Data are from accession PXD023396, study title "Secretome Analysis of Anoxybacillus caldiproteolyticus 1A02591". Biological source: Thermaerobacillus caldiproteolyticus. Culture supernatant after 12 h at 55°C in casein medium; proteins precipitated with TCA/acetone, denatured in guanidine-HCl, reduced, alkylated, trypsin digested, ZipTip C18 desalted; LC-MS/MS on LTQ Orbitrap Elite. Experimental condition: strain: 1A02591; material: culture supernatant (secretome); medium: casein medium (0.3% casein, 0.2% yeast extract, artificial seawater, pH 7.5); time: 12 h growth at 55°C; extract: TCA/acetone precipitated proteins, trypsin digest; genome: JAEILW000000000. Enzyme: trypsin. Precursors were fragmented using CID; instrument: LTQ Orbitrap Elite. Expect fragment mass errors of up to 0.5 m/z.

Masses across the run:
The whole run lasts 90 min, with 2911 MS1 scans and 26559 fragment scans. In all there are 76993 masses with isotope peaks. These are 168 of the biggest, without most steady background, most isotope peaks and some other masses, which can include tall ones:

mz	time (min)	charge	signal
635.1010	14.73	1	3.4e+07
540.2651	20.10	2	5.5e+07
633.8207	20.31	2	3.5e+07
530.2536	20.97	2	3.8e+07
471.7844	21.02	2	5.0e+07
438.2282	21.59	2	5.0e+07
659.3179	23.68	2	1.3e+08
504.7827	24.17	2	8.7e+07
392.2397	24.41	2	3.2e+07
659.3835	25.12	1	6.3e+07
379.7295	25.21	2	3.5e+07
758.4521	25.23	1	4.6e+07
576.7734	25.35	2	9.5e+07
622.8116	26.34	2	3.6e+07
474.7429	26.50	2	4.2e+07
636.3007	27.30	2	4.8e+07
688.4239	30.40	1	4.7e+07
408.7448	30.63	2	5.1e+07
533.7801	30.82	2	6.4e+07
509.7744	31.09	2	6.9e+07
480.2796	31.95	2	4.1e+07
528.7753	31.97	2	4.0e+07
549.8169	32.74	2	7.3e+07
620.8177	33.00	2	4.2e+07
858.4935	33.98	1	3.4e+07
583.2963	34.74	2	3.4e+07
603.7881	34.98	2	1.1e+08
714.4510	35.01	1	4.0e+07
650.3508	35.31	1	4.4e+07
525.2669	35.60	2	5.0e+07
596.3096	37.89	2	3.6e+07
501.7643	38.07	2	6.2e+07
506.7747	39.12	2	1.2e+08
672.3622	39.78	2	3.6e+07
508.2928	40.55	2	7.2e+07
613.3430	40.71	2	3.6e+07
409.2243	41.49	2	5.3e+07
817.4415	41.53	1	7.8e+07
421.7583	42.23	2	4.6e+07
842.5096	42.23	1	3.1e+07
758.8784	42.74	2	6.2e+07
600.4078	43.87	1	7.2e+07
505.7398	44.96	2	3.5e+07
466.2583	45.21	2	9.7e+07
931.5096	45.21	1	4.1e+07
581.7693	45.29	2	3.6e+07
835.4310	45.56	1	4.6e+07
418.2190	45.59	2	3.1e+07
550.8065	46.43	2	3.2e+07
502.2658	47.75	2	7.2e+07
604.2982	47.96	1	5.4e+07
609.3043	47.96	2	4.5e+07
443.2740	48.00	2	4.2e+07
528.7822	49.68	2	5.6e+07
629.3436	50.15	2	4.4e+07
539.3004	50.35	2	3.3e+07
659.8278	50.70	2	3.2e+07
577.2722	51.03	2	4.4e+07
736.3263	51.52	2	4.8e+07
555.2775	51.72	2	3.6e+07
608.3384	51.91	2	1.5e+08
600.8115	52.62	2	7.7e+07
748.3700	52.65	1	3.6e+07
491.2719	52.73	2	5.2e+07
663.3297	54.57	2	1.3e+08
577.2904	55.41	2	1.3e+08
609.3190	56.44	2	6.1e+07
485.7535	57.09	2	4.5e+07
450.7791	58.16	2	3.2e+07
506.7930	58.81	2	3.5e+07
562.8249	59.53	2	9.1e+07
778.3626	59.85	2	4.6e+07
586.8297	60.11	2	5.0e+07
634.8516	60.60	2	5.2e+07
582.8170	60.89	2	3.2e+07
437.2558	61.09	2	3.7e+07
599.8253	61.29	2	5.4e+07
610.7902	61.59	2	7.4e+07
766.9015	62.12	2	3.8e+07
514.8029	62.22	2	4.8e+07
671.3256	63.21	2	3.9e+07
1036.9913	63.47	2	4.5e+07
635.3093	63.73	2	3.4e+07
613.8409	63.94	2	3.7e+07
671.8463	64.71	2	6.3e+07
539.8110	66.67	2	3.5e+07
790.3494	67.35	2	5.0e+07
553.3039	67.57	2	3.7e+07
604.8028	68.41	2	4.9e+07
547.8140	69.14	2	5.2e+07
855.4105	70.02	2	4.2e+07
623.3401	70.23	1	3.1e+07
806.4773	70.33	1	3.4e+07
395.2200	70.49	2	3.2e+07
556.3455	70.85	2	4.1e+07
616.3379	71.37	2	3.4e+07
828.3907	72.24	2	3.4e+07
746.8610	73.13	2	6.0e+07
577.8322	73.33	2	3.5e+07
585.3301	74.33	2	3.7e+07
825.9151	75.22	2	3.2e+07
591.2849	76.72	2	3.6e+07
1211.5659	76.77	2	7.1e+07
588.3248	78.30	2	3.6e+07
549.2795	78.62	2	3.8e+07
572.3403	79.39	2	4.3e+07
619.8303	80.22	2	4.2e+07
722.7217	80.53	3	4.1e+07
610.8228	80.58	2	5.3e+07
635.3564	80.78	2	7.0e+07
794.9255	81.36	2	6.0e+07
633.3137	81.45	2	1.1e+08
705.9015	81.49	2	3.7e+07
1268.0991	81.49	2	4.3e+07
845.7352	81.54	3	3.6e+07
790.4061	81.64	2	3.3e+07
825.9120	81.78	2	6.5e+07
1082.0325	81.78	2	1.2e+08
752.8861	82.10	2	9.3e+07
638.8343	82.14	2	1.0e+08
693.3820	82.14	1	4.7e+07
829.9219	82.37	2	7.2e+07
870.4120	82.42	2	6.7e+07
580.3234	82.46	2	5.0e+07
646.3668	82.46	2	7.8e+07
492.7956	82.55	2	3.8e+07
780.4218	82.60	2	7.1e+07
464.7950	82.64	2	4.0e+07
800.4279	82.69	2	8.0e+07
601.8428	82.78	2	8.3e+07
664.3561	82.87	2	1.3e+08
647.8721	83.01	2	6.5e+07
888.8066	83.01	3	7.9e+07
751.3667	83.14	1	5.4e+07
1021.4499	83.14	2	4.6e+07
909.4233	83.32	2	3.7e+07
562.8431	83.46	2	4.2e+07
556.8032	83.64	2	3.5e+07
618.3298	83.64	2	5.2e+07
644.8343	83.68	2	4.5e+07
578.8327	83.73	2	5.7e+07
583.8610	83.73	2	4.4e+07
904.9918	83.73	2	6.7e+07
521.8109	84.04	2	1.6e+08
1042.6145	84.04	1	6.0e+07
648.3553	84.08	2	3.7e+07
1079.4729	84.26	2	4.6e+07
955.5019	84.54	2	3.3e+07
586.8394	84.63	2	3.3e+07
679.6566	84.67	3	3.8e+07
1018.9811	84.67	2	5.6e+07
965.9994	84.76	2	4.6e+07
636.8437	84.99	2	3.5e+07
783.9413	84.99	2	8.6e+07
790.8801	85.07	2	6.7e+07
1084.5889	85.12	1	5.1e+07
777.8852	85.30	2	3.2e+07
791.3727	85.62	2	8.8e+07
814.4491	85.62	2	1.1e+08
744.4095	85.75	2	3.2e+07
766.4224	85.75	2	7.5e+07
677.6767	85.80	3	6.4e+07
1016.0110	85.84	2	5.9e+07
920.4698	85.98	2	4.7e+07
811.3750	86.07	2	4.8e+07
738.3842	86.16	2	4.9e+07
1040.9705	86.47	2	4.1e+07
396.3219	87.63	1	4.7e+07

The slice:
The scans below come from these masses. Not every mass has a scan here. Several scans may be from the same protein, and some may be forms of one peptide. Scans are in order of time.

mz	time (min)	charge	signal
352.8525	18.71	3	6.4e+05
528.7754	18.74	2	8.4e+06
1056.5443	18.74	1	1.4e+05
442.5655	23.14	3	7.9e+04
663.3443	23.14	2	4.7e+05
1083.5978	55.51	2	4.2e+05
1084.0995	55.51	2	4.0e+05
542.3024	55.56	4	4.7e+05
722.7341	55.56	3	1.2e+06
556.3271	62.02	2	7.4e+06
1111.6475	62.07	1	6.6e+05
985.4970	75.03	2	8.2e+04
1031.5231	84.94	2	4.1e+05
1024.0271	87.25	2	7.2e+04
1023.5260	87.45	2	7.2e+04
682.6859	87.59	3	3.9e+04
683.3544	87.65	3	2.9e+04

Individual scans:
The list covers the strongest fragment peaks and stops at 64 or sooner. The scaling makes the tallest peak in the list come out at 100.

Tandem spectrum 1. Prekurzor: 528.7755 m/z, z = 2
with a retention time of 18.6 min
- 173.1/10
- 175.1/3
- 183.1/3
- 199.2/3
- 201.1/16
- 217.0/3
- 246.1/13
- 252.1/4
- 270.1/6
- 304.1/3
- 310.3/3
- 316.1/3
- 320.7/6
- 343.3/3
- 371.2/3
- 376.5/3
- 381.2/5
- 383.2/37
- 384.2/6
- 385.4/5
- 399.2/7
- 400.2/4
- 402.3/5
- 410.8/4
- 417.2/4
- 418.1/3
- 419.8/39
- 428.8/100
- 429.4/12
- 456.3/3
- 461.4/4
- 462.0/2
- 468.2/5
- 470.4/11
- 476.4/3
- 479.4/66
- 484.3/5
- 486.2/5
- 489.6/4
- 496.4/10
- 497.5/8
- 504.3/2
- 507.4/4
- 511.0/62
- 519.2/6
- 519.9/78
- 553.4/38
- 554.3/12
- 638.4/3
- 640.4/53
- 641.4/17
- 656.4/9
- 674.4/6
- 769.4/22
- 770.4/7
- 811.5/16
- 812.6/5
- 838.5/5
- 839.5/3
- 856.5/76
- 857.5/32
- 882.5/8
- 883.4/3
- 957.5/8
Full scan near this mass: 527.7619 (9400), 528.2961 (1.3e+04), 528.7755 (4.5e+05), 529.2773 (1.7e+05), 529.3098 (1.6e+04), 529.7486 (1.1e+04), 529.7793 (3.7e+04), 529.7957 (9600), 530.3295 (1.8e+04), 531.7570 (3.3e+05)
Best candidate: VTSESGIHAR [0.99]
Protein: Phosphocarrier protein HPr (HNR31_000981, A0A7W0BZ84, Thermaerobacillus caldiproteolyticus)
Peak labels:
| m/z | ion |
|---|---|
| 175.1 | y1 |
| 246.1 | y2 |
| 383.2 | y3 |
| 496.4 | y4 |
| 553.4 | y5 |
| 640.4 | y6 |
| 320.7 | y6^2 |
| 769.4 | y7 |
| 856.5 | y8 |
| 428.8 | y8^2 |
| 957.5 | y9 |
| 479.4 | y9^2 |
| 201.1 | b2 |
| 417.2 | b4 |
| 504.3 | b5 |
| 674.4 | b7 |
| 811.5 | b8 |
| 882.5 | b9 |
| 838.5 | y8-H2O |
| 470.4 | y9-H2O^2 |
| 183.1 | b2-H2O |
| 270.1 | b3-H2O |
| 399.2 | b4-H2O |
| 486.2 | b5-H2O |
| 656.4 | b7-H2O |
| 173.1 | a2 |
| 519.9 | precursor-H2O^2 |
| 384.2 | y3+i |
| 554.3 | y5+i |
| 641.4 | y6+i |
| 770.4 | y7+i |
| 812.6 | b8+i |
| 857.5 | y8+i |
| 883.4 | b9+i |

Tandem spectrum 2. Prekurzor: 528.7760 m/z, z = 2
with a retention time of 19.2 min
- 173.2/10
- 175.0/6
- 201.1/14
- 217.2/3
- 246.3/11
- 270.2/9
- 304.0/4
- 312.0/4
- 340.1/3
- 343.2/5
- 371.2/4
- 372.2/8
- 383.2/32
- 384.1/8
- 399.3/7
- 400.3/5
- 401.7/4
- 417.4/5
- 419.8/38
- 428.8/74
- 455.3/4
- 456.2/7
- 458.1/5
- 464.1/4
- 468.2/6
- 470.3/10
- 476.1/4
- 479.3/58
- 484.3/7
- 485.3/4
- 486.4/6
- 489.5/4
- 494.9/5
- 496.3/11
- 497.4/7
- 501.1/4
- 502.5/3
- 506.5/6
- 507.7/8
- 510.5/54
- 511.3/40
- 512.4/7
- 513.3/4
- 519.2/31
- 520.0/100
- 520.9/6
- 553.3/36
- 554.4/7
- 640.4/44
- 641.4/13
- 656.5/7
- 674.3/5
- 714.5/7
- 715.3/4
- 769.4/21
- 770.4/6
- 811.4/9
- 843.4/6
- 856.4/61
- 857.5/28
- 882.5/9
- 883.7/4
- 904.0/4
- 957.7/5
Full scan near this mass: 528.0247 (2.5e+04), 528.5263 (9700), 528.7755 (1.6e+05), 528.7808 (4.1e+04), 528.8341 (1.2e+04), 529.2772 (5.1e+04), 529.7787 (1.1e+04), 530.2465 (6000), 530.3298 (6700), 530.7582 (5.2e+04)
Same precursor as scan 1. Recurring here: that scan's y2, y3, y4, y5, y6, y7, y8 and y8^2.
Best candidate: VTSESGIHAR [0.99]
Protein: Phosphocarrier protein HPr (HNR31_000981, A0A7W0BZ84, Thermaerobacillus caldiproteolyticus)
Peak labels:
| m/z | ion |
|---|---|
| 175.0 | y1 |
| 246.3 | y2 |
| 383.2 | y3 |
| 496.3 | y4 |
| 553.3 | y5 |
| 640.4 | y6 |
| 769.4 | y7 |
| 856.4 | y8 |
| 428.8 | y8^2 |
| 201.1 | b2 |
| 417.4 | b4 |
| 674.3 | b7 |
| 811.4 | b8 |
| 882.5 | b9 |
| 470.3 | y9-H2O^2 |
| 270.2 | b3-H2O |
| 399.3 | b4-H2O |
| 173.2 | a2 |
| 479.3 | y9^2 or y4-NH3 |
| 520.0 | precursor-H2O^2 |
| 384.1 | y3+i |
| 554.4 | y5+i |
| 641.4 | y6+i |
| 770.4 | y7+i |
| 857.5 | y8+i |
| 883.7 | b9+i |

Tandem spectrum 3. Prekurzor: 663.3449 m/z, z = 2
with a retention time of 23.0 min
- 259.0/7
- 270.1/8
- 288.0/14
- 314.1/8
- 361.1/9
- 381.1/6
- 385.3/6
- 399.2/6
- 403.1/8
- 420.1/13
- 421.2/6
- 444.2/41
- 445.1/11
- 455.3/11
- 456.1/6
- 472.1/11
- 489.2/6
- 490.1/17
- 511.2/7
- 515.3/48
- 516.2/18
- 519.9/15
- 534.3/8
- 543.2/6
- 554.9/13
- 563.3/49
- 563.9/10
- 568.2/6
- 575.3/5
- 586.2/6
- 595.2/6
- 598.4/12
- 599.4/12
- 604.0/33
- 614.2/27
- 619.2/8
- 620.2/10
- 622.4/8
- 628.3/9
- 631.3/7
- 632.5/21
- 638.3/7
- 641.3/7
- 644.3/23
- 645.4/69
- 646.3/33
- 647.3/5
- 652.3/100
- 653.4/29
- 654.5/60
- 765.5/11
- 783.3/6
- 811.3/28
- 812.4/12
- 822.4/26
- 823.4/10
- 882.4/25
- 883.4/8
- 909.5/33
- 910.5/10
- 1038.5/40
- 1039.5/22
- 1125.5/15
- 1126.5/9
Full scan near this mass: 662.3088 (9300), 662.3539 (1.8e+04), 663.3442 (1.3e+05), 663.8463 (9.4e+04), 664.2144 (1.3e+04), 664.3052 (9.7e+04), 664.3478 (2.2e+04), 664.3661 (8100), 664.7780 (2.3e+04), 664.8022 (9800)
Relative to scan 2, this peptide measures about 269.14 Da heavier. Recurring here: that scan's b8 and b9. Moved by the same mass: scan 2's y1 to 444.2 (y4 here), y2 to 515.3 (y5 here), y3 to 652.3 (y6 here), y4 to 765.5 (y7 here), y5 to 822.4 (y8 here).
Best candidate: VTSESGIHARPAT [0.99]
Protein: Phosphocarrier protein HPr (HNR31_000981, A0A7W0BZ84, Thermaerobacillus caldiproteolyticus)
Peak labels:
| m/z | ion |
|---|---|
| 444.2 | y4 |
| 515.3 | y5 |
| 652.3 | y6 |
| 765.5 | y7 |
| 822.4 | y8 |
| 909.5 | y9 |
| 455.3 | y9^2 |
| 1038.5 | y10 |
| 1125.5 | y11 |
| 563.3 | y11^2 |
| 614.2 | y12^2 |
| 811.3 | b8 |
| 882.4 | b9 |
| 604.0 | b12^2 |
| 399.2 | b4-H2O |
| 543.2 | b6-H2O |
| 783.3 | a8 |
| 288.0 | y3 or b3 |
| 519.9 | y10^2 or b10^2 |
| 654.5 | precursor-H2O^2 |
| 445.1 | y4+i |
| 516.2 | y5+i |
| 653.4 | y6+i |
| 812.4 | b8+i |
| 823.4 | y8+i |
| 883.4 | b9+i |
| 910.5 | y9+i |
| 1039.5 | y10+i |
| 1126.5 | y11+i |

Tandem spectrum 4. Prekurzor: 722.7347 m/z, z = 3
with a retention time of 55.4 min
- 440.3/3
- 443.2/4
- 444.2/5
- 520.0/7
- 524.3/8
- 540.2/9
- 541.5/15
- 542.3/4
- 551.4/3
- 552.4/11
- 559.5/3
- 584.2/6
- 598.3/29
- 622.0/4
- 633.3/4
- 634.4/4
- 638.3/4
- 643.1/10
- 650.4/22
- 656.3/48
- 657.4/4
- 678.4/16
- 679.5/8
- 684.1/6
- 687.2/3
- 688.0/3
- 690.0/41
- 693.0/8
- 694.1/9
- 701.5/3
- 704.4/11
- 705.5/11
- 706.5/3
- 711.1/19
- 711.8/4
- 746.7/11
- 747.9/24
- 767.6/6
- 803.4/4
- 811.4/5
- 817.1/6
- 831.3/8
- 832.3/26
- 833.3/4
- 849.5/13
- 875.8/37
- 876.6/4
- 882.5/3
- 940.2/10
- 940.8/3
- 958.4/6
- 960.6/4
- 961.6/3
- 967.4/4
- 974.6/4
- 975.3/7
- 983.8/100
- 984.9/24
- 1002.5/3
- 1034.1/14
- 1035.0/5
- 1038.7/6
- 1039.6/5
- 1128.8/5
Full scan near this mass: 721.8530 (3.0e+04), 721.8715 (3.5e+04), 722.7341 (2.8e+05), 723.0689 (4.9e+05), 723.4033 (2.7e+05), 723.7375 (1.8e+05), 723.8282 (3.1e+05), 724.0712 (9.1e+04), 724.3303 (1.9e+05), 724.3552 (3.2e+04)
Against scan 3, the neutral mass is about 840.51 Da heavier. Shared peaks include that scan's b8 and b9. Moved by the same mass, divided by the ion's charge: that scan's y9^2 to 875.8 (y17^2 here), y11^2 to 983.8 (y19^2 here), y12^2 to 1034.1 (y20^2 here).
Best candidate: VTSESGIHARPATLLVQTASK [0.99]
Protein: Phosphocarrier protein HPr (HNR31_000981, A0A7W0BZ84, Thermaerobacillus caldiproteolyticus)
Peak labels:
| m/z | ion |
|---|---|
| 633.3 | y6 |
| 960.6 | y9 |
| 1128.8 | y11 |
| 643.1 | y12^2 |
| 678.4 | y13^2 |
| 832.3 | y16^2 |
| 875.8 | y17^2 |
| 940.2 | y18^2 |
| 983.8 | y19^2 |
| 1034.1 | y20^2 |
| 690.0 | y20^3 |
| 811.4 | b8 |
| 882.5 | b9 |
| 711.1 | b14^2 |
| 767.6 | b15^2 |
| 817.1 | b16^2 |
| 656.3 | y19^3 or b7-H2O |
| 746.7 | y14^2 or y7 |

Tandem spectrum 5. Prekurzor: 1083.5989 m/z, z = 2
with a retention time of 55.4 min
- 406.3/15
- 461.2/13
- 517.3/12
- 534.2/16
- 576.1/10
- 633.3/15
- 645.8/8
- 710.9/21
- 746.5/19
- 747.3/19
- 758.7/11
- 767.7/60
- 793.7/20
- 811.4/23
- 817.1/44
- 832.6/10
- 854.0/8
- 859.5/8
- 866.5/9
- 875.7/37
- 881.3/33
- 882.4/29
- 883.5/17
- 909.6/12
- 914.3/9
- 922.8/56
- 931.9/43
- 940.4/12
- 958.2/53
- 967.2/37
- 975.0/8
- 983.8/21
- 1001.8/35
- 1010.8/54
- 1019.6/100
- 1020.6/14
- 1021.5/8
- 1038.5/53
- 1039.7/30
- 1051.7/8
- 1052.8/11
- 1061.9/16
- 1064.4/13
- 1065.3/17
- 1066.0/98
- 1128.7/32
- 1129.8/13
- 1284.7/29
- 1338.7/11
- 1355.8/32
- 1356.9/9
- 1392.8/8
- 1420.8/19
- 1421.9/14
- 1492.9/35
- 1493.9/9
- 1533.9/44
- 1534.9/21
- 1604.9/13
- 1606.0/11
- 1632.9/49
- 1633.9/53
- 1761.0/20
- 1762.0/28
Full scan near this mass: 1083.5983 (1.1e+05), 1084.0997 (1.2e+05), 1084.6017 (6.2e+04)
Same neutral mass as scan 4, in a different charge state and at about the same time. Recurring here: that scan's b9, b14^2, b15^2, b16^2, y6, y11, y17^2 and y19^2.
Best candidate: VTSESGIHARPATLLVQTASK [0.99]
Protein: Phosphocarrier protein HPr (HNR31_000981, A0A7W0BZ84, Thermaerobacillus caldiproteolyticus)
Peak labels:
| m/z | ion |
|---|---|
| 406.3 | y4 |
| 534.2 | y5 |
| 633.3 | y6 |
| 746.5 | y7 |
| 859.5 | y8 |
| 1128.7 | y11 |
| 1284.7 | y12 |
| 1355.8 | y13 |
| 1492.9 | y14 |
| 1606.0 | y15 |
| 875.7 | y17^2 |
| 983.8 | y19^2 |
| 811.4 | b8 |
| 882.4 | b9 |
| 1038.5 | b10 |
| 1420.8 | b14 |
| 710.9 | b14^2 |
| 1533.9 | b15 |
| 767.7 | b15^2 |
| 1632.9 | b16 |
| 817.1 | b16^2 |
| 1761.0 | b17 |
| 881.3 | b17^2 |
| 967.2 | b19^2 |
| 1010.8 | b20^2 |
| 517.3 | y5-NH3 |
| 1392.8 | a14 |
| 1604.9 | a16 |
| 883.5 | b9+i |
| 1039.7 | b10+i |
| 1129.8 | y11+i |
| 1356.9 | y13+i |
| 1421.9 | b14+i |
| 1493.9 | y14+i |
| 1534.9 | b15+i |
| 1633.9 | b16+i |

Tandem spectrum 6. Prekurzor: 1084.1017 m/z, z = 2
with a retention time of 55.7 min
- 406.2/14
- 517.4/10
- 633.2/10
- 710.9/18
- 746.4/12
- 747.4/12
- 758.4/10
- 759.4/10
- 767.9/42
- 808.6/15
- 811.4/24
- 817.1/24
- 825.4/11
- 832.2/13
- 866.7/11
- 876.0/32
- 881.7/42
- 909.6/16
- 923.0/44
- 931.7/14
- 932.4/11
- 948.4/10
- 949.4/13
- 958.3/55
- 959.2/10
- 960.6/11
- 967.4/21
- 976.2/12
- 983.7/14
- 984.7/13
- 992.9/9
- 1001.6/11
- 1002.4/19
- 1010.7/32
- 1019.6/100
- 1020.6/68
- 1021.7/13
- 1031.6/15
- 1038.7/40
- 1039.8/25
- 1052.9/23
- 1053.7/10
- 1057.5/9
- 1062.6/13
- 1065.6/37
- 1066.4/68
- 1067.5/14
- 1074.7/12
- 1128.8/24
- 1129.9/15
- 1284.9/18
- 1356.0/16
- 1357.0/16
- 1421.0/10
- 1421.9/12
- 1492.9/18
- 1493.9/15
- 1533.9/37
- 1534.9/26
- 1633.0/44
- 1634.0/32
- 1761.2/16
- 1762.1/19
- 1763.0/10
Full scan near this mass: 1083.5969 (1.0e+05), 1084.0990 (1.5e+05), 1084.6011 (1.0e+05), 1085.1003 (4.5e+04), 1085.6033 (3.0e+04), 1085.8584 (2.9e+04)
Best candidate: VTSESGIHARPATLLVQTASK via the M+1 peak [0.99]
Protein: Phosphocarrier protein HPr (HNR31_000981, A0A7W0BZ84, Thermaerobacillus caldiproteolyticus)
Peak labels:
| m/z | ion |
|---|---|
| 960.6 | y9 |
| 1031.6 | y10 |
| 1128.8 | y11 |
| 1284.9 | y12 |
| 1356.0 | y13 |
| 1492.9 | y14 |
| 832.2 | y16^2 |
| 983.7 | y19^2 |
| 811.4 | b8 |
| 1038.7 | b10 |
| 1421.0 | b14 |
| 1533.9 | b15 |
| 1633.0 | b16 |
| 817.1 | b16^2 |
| 1761.2 | b17 |
| 1010.7 | b20^2 |
| 517.4 | y5-NH3 |
| 866.7 | y17-H2O^2 |
| 1074.7 | precursor-H2O^2 |
| 1039.8 | b10+i |
| 1129.9 | y11+i |
| 1357.0 | y13+i |
| 1493.9 | y14+i |
| 1534.9 | b15+i |
| 1634.0 | b16+i |
| 1762.1 | b17+i |

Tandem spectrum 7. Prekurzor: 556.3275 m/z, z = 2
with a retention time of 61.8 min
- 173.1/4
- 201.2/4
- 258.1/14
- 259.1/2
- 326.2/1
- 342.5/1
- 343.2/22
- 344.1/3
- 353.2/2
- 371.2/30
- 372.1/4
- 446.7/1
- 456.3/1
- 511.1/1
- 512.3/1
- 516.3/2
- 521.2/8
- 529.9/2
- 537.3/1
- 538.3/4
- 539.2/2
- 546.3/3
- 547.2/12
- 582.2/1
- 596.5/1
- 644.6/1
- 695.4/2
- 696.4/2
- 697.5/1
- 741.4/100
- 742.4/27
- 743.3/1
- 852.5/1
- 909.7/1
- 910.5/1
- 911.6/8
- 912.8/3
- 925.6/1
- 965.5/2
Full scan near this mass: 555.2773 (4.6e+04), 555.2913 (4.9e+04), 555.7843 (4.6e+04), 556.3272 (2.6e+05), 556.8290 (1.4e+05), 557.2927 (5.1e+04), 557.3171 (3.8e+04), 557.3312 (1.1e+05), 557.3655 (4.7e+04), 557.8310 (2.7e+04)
Best candidate: SLGIPQGAQIK [0.99]
Protein: Phosphocarrier protein HPr (HNR31_000981, A0A7W0BZ84, Thermaerobacillus caldiproteolyticus)
Peak labels:
| m/z | ion |
|---|---|
| 741.4 | y7 |
| 911.6 | y9 |
| 201.2 | b2 |
| 258.1 | b3 |
| 371.2 | b4 |
| 852.5 | b9 |
| 965.5 | b10 |
| 173.1 | a2 |
| 343.2 | a4 |
| 547.2 | precursor-H2O^2 |
| 372.1 | b4+i |
| 742.4 | y7+i |

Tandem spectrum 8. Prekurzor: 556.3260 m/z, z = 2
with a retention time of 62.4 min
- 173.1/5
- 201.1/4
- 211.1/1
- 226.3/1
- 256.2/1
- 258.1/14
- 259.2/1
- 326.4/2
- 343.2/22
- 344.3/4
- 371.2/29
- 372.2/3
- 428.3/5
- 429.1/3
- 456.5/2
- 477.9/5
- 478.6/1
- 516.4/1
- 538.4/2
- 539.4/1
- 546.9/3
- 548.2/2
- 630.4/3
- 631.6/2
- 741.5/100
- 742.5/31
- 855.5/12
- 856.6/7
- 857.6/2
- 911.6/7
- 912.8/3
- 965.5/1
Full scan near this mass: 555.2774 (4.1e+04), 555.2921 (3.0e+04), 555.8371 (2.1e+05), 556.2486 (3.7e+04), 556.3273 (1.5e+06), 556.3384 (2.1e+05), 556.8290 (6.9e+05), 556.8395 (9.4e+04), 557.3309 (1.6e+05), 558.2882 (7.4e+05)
The same precursor as scan 7. The peaks in common include scan 7's b2, b3, b4, y7 and y9.
Best candidate: SLGIPQGAQIK [0.98]
Protein: Phosphocarrier protein HPr (HNR31_000981, A0A7W0BZ84, Thermaerobacillus caldiproteolyticus)
Peak labels:
| m/z | ion |
|---|---|
| 741.5 | y7 |
| 911.6 | y9 |
| 456.5 | y9^2 |
| 201.1 | b2 |
| 258.1 | b3 |
| 371.2 | b4 |
| 173.1 | a2 |
| 343.2 | a4 |
| 372.2 | b4+i |
| 742.5 | y7+i |
| 912.8 | y9+i |

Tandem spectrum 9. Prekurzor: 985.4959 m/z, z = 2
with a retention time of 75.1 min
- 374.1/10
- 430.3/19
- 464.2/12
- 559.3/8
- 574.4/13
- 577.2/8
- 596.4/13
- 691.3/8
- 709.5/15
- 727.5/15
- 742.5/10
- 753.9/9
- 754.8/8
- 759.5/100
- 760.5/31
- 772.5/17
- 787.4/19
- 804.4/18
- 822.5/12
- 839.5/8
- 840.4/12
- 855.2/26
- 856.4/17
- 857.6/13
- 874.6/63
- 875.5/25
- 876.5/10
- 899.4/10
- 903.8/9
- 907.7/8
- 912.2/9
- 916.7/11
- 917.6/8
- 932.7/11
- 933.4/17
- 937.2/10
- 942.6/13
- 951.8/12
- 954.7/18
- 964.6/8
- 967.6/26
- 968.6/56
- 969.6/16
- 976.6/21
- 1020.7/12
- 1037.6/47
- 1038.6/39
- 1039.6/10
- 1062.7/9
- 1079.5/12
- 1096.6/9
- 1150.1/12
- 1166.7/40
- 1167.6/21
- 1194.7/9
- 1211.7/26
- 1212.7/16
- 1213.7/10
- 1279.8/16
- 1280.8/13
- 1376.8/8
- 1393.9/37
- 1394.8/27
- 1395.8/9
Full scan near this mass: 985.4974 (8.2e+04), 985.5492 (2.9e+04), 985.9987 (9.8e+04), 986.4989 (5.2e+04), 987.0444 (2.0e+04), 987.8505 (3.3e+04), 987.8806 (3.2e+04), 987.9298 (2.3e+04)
Best candidate: FNSDINLEYN(deam)GKTVNLK [0.98]
Protein: Phosphocarrier protein HPr (HNR31_000981, A0A7W0BZ84, Thermaerobacillus caldiproteolyticus)
Peak labels:
| m/z | ion |
|---|---|
| 574.4 | y5 |
| 759.5 | y7 |
| 874.6 | y8 |
| 1037.6 | y9 |
| 1166.7 | y10 |
| 1279.8 | y11 |
| 1393.9 | y12 |
| 855.2 | y15^2 |
| 912.2 | y16^2 |
| 464.2 | b4 |
| 577.2 | b5 |
| 691.3 | b6 |
| 804.4 | b7 |
| 933.4 | b8 |
| 1096.6 | b9 |
| 1211.7 | b10 |
| 742.5 | y7-NH3 |
| 1376.8 | y12-NH3 |
| 559.3 | b5-H2O |
| 787.4 | b7-NH3 |
| 1079.5 | b9-NH3 |
| 976.6 | precursor-H2O^2 |
| 760.5 | y7+i |
| 875.5 | y8+i |
| 1038.6 | y9+i |
| 1167.6 | y10+i |
| 1212.7 | b10+i |
| 1280.8 | y11+i |
| 1394.8 | y12+i |

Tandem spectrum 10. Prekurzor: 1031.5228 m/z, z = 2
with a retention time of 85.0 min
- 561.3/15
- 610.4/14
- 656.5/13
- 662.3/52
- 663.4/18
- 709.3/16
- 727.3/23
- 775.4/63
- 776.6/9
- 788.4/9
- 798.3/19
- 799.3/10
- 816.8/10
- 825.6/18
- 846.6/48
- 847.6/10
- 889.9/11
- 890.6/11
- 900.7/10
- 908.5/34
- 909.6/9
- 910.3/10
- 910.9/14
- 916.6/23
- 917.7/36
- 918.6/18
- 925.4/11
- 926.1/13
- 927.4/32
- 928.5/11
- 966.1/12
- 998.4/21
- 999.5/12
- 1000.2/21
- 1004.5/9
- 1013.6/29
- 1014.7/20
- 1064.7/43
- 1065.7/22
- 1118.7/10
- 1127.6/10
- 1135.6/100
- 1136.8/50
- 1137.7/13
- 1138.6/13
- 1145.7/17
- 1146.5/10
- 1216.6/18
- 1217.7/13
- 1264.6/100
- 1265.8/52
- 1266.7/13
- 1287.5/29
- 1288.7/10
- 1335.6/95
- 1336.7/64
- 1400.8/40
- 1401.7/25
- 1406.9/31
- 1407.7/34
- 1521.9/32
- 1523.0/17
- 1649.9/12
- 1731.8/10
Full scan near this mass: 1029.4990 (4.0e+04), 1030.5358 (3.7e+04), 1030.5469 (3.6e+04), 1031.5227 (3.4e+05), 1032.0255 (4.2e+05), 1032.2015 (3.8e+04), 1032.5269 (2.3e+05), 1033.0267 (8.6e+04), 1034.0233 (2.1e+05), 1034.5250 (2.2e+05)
Best candidate: IVAEGADAAEAM(ox)AALTETLAK [0.99]
Protein: Phosphocarrier protein HPr (HNR31_000981, A0A7W0BZ84, Thermaerobacillus caldiproteolyticus)
Peak labels:
| m/z | ion |
|---|---|
| 561.3 | y5 |
| 662.3 | y6 |
| 775.4 | y7 |
| 846.6 | y8 |
| 917.7 | y9 |
| 1064.7 | y10 |
| 1135.6 | y11 |
| 1264.6 | y12 |
| 1335.6 | y13 |
| 1406.9 | y14 |
| 1521.9 | y15 |
| 1649.9 | y17 |
| 825.6 | y17^2 |
| 889.9 | y18^2 |
| 925.4 | y19^2 |
| 656.5 | b7 |
| 727.3 | b8 |
| 798.3 | b9 |
| 927.4 | b10 |
| 998.4 | b11 |
| 1145.7 | b12 |
| 1216.6 | b13 |
| 1287.5 | b14 |
| 1400.8 | b15 |
| 1731.8 | b18 |
| 1118.7 | y11-NH3 |
| 709.3 | b8-H2O |
| 1127.6 | b12-H2O |
| 663.4 | y6+i |
| 799.3 | b9+i |
| 847.6 | y8+i |
| 918.6 | y9+i |
| 928.5 | b10+i |
| 999.5 | b11+i |
| 1065.7 | y10+i |
| 1136.8 | y11+i |
| 1146.5 | b12+i |
| 1217.7 | b13+i |
| 1265.8 | y12+i |
| 1288.7 | b14+i |
| 1336.7 | y13+i |
| 1401.7 | b15+i |
| 1523.0 | y15+i |

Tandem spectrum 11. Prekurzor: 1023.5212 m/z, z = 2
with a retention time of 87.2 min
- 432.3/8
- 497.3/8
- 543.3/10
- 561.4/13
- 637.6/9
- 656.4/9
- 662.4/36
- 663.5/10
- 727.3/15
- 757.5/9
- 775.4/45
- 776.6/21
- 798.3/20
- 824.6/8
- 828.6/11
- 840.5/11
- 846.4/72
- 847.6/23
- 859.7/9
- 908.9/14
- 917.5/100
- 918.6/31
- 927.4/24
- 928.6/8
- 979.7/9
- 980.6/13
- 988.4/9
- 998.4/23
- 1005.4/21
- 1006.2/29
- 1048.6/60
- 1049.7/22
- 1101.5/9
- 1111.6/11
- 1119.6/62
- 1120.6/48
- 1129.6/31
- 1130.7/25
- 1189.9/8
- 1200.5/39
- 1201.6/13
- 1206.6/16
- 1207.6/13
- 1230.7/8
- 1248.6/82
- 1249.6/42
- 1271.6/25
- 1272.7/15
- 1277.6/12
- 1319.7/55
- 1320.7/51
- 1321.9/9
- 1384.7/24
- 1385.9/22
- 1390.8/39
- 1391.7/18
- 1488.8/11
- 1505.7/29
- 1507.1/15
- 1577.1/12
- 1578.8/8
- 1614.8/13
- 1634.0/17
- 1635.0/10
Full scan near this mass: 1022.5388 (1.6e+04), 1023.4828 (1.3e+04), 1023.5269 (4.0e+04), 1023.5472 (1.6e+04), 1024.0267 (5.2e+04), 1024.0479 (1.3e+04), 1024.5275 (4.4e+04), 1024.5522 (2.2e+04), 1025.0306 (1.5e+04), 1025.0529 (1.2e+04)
Relative to scan 10, the neutral mass is about 16.00 Da lighter. The peaks in common include scan 10's b8, b9, b10, b11, y5, y6, y7 and y8. Shifted by that mass: scan 10's b12 to 1129.6, b13 to 1200.5, b14 to 1271.6, b15 to 1384.7, y10 to 1048.6.
Best candidate: IVAEGADAAEAMAALTETLAK [0.99]
Protein: Phosphocarrier protein HPr (HNR31_000981, A0A7W0BZ84, Thermaerobacillus caldiproteolyticus)
Peak labels:
| m/z | ion |
|---|---|
| 432.3 | y4 |
| 561.4 | y5 |
| 662.4 | y6 |
| 775.4 | y7 |
| 846.4 | y8 |
| 1048.6 | y10 |
| 1119.6 | y11 |
| 1248.6 | y12 |
| 1319.7 | y13 |
| 1390.8 | y14 |
| 1505.7 | y15 |
| 656.4 | b7 |
| 727.3 | b8 |
| 798.3 | b9 |
| 927.4 | b10 |
| 998.4 | b11 |
| 1129.6 | b12 |
| 1200.5 | b13 |
| 1271.6 | b14 |
| 1384.7 | b15 |
| 1614.8 | b17 |
| 543.3 | y5-H2O |
| 1488.8 | y15-NH3 |
| 1111.6 | b12-H2O |
| 917.5 | y9 or y19^2 |
| 1101.5 | a12 or y11-H2O |
| 663.5 | y6+i |
| 776.6 | y7+i |
| 928.6 | b10+i |
| 1049.7 | y10+i |
| 1120.6 | y11+i |
| 1130.7 | b12+i |
| 1201.6 | b13+i |
| 1249.6 | y12+i |
| 1272.7 | b14+i |
| 1320.7 | y13+i |
| 1385.9 | b15+i |
| 1391.7 | y14+i |

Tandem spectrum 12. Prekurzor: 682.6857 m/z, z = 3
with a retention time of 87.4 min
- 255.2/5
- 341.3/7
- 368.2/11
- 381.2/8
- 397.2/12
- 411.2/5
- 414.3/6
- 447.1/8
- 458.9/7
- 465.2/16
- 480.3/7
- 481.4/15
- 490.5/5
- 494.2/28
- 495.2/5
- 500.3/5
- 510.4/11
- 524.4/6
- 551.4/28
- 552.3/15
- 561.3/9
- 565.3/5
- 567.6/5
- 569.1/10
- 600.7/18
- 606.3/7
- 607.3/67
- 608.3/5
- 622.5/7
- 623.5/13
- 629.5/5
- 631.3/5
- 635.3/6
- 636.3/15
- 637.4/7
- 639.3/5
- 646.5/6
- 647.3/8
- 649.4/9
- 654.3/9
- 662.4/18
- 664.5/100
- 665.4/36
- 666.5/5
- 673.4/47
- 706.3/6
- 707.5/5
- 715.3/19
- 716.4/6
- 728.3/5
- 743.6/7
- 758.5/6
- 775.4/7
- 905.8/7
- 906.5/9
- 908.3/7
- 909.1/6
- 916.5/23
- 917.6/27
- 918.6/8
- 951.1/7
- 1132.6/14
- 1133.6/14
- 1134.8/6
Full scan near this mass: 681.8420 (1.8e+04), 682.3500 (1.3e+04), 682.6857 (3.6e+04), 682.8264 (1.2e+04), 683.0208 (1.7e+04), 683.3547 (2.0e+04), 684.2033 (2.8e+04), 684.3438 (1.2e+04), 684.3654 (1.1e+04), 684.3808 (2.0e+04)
The same neutral mass as scan 11, at another charge and at about the same time. The peaks in common include that scan's y5, y6 and y7.
Best candidate: IVAEGADAAEAMAALTETLAK [0.90]
Protein: Phosphocarrier protein HPr (HNR31_000981, A0A7W0BZ84, Thermaerobacillus caldiproteolyticus)
Peak labels:
| m/z | ion |
|---|---|
| 561.3 | y5 |
| 662.4 | y6 |
| 775.4 | y7 |
| 565.3 | b12^2 |
| 600.7 | b13^2 |
| 636.3 | b14^2 |
| 743.6 | b16^2 |
| 414.3 | y4-H2O |
| 758.5 | y7-NH3 |
| 551.4 | y11-H2O^2 |
| 917.6 | y9 or y19^2 |

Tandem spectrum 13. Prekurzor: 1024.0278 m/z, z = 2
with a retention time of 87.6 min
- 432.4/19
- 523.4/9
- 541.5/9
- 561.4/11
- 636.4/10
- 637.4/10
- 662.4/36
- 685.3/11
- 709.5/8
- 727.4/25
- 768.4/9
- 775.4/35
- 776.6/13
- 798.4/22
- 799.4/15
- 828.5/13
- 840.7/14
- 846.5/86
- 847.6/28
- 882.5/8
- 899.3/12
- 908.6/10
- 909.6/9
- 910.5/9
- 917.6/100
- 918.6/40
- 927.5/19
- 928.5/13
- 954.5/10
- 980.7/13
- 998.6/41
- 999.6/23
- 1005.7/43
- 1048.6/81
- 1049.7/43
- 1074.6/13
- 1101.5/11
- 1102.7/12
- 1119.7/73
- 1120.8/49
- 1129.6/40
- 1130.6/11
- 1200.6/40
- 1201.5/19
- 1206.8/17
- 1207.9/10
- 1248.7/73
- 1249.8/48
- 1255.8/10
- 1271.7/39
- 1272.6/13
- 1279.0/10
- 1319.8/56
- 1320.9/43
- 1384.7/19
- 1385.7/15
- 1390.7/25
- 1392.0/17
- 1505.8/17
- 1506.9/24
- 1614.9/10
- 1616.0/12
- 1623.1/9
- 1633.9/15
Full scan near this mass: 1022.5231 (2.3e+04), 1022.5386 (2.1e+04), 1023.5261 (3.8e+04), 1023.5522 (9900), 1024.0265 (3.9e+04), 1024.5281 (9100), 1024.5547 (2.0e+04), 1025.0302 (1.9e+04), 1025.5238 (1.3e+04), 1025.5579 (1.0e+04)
Best candidate: IVAEGADAAEAMAALTETLAK via the M+1 peak [0.99]
Protein: Phosphocarrier protein HPr (HNR31_000981, A0A7W0BZ84, Thermaerobacillus caldiproteolyticus)
Peak labels:
| m/z | ion |
|---|---|
| 432.4 | y4 |
| 561.4 | y5 |
| 662.4 | y6 |
| 775.4 | y7 |
| 846.5 | y8 |
| 917.6 | y9 |
| 1048.6 | y10 |
| 1119.7 | y11 |
| 1248.7 | y12 |
| 1319.8 | y13 |
| 1390.7 | y14 |
| 1505.8 | y15 |
| 1633.9 | y17 |
| 727.4 | b8 |
| 798.4 | b9 |
| 927.5 | b10 |
| 998.6 | b11 |
| 1129.6 | b12 |
| 1200.6 | b13 |
| 1271.7 | b14 |
| 1384.7 | b15 |
| 1614.9 | b17 |
| 828.5 | y8-H2O |
| 1102.7 | y11-NH3 |
| 523.4 | b6-H2O |
| 709.5 | b8-H2O |
| 776.6 | y7+i |
| 847.6 | y8+i |
| 918.6 | y9+i |
| 928.5 | b10+i |
| 999.6 | b11+i |
| 1049.7 | y10+i |
| 1120.8 | y11+i |
| 1130.6 | b12+i |
| 1201.5 | b13+i |
| 1249.8 | y12+i |
| 1272.6 | b14+i |
| 1320.9 | y13+i |
| 1385.7 | b15+i |

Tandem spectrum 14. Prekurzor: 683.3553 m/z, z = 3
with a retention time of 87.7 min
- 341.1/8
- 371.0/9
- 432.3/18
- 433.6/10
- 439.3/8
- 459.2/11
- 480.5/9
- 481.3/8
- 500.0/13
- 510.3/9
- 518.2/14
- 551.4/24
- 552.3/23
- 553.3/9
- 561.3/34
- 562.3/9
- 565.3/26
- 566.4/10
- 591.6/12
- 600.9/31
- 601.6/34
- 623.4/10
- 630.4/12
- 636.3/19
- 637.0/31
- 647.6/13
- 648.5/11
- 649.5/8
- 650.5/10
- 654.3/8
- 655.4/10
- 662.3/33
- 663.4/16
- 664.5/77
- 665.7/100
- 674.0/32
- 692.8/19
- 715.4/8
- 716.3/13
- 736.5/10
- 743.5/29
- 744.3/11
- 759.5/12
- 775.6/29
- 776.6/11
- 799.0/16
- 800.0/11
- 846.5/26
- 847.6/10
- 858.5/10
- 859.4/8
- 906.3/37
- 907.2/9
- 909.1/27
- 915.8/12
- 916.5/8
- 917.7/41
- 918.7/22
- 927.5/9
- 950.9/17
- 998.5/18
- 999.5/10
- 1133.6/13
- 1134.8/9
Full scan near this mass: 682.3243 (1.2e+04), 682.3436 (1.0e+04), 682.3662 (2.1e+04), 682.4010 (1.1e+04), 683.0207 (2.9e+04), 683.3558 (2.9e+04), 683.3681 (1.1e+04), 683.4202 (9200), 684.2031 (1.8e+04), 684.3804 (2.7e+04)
Best candidate: IVAEGADAAEAMAALTETLAK via the M+2 peak [0.90]
Protein: Phosphocarrier protein HPr (HNR31_000981, A0A7W0BZ84, Thermaerobacillus caldiproteolyticus)
Peak labels:
| m/z | ion |
|---|---|
| 432.3 | y4 |
| 561.3 | y5 |
| 662.3 | y6 |
| 775.6 | y7 |
| 846.5 | y8 |
| 927.5 | b10 |
| 998.5 | b11 |
| 500.0 | b11^2 |
| 565.3 | b12^2 |
| 600.9 | b13^2 |
| 636.3 | b14^2 |
| 692.8 | b15^2 |
| 743.5 | b16^2 |
| 858.5 | b18^2 |
| 917.7 | y19^2 or y9 |
| 562.3 | y5+i |
| 663.4 | y6+i |
| 776.6 | y7+i |
| 847.6 | y8+i |
| 999.5 | b11+i |

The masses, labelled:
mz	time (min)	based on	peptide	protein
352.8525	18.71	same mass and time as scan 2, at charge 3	VTSESGIHAR	Phosphocarrier protein HPr (A0A7W0BZ84)
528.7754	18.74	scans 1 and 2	VTSESGIHAR	Phosphocarrier protein HPr (A0A7W0BZ84)
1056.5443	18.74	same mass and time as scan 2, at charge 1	VTSESGIHAR	Phosphocarrier protein HPr (A0A7W0BZ84)
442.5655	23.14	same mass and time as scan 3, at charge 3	VTSESGIHARPAT	Phosphocarrier protein HPr (A0A7W0BZ84)
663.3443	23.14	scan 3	VTSESGIHARPAT	Phosphocarrier protein HPr (A0A7W0BZ84)
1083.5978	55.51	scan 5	VTSESGIHARPATLLVQTASK	Phosphocarrier protein HPr (A0A7W0BZ84)
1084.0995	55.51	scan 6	VTSESGIHARPATLLVQTASK via the M+1 peak	Phosphocarrier protein HPr (A0A7W0BZ84)
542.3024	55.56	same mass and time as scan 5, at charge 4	VTSESGIHARPATLLVQTASK	Phosphocarrier protein HPr (A0A7W0BZ84)
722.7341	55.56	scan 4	VTSESGIHARPATLLVQTASK	Phosphocarrier protein HPr (A0A7W0BZ84)
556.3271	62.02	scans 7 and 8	SLGIPQGAQIK	Phosphocarrier protein HPr (A0A7W0BZ84)
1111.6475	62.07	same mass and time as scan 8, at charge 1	SLGIPQGAQIK	Phosphocarrier protein HPr (A0A7W0BZ84)
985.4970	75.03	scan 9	FNSDINLEYN(deam)GKTVNLK	Phosphocarrier protein HPr (A0A7W0BZ84)
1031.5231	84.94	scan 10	IVAEGADAAEAM(ox)AALTETLAK	Phosphocarrier protein HPr (A0A7W0BZ84)
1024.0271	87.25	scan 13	IVAEGADAAEAMAALTETLAK via the M+1 peak	Phosphocarrier protein HPr (A0A7W0BZ84)
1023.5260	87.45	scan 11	IVAEGADAAEAMAALTETLAK	Phosphocarrier protein HPr (A0A7W0BZ84)
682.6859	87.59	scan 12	IVAEGADAAEAMAALTETLAK	Phosphocarrier protein HPr (A0A7W0BZ84)
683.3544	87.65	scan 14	IVAEGADAAEAMAALTETLAK via the M+2 peak	Phosphocarrier protein HPr (A0A7W0BZ84)

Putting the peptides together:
- Scans 1, 2, 3, 4, 5, 6, 7, 8, 9, 10, 11, 12, 13 and 14: 6 peptides of Phosphocarrier protein HPr (HNR31_000981, A0A7W0BZ84, Thermaerobacillus caldiproteolyticus). These scans cover residues 8-45 and 52-83 of its 88 residues.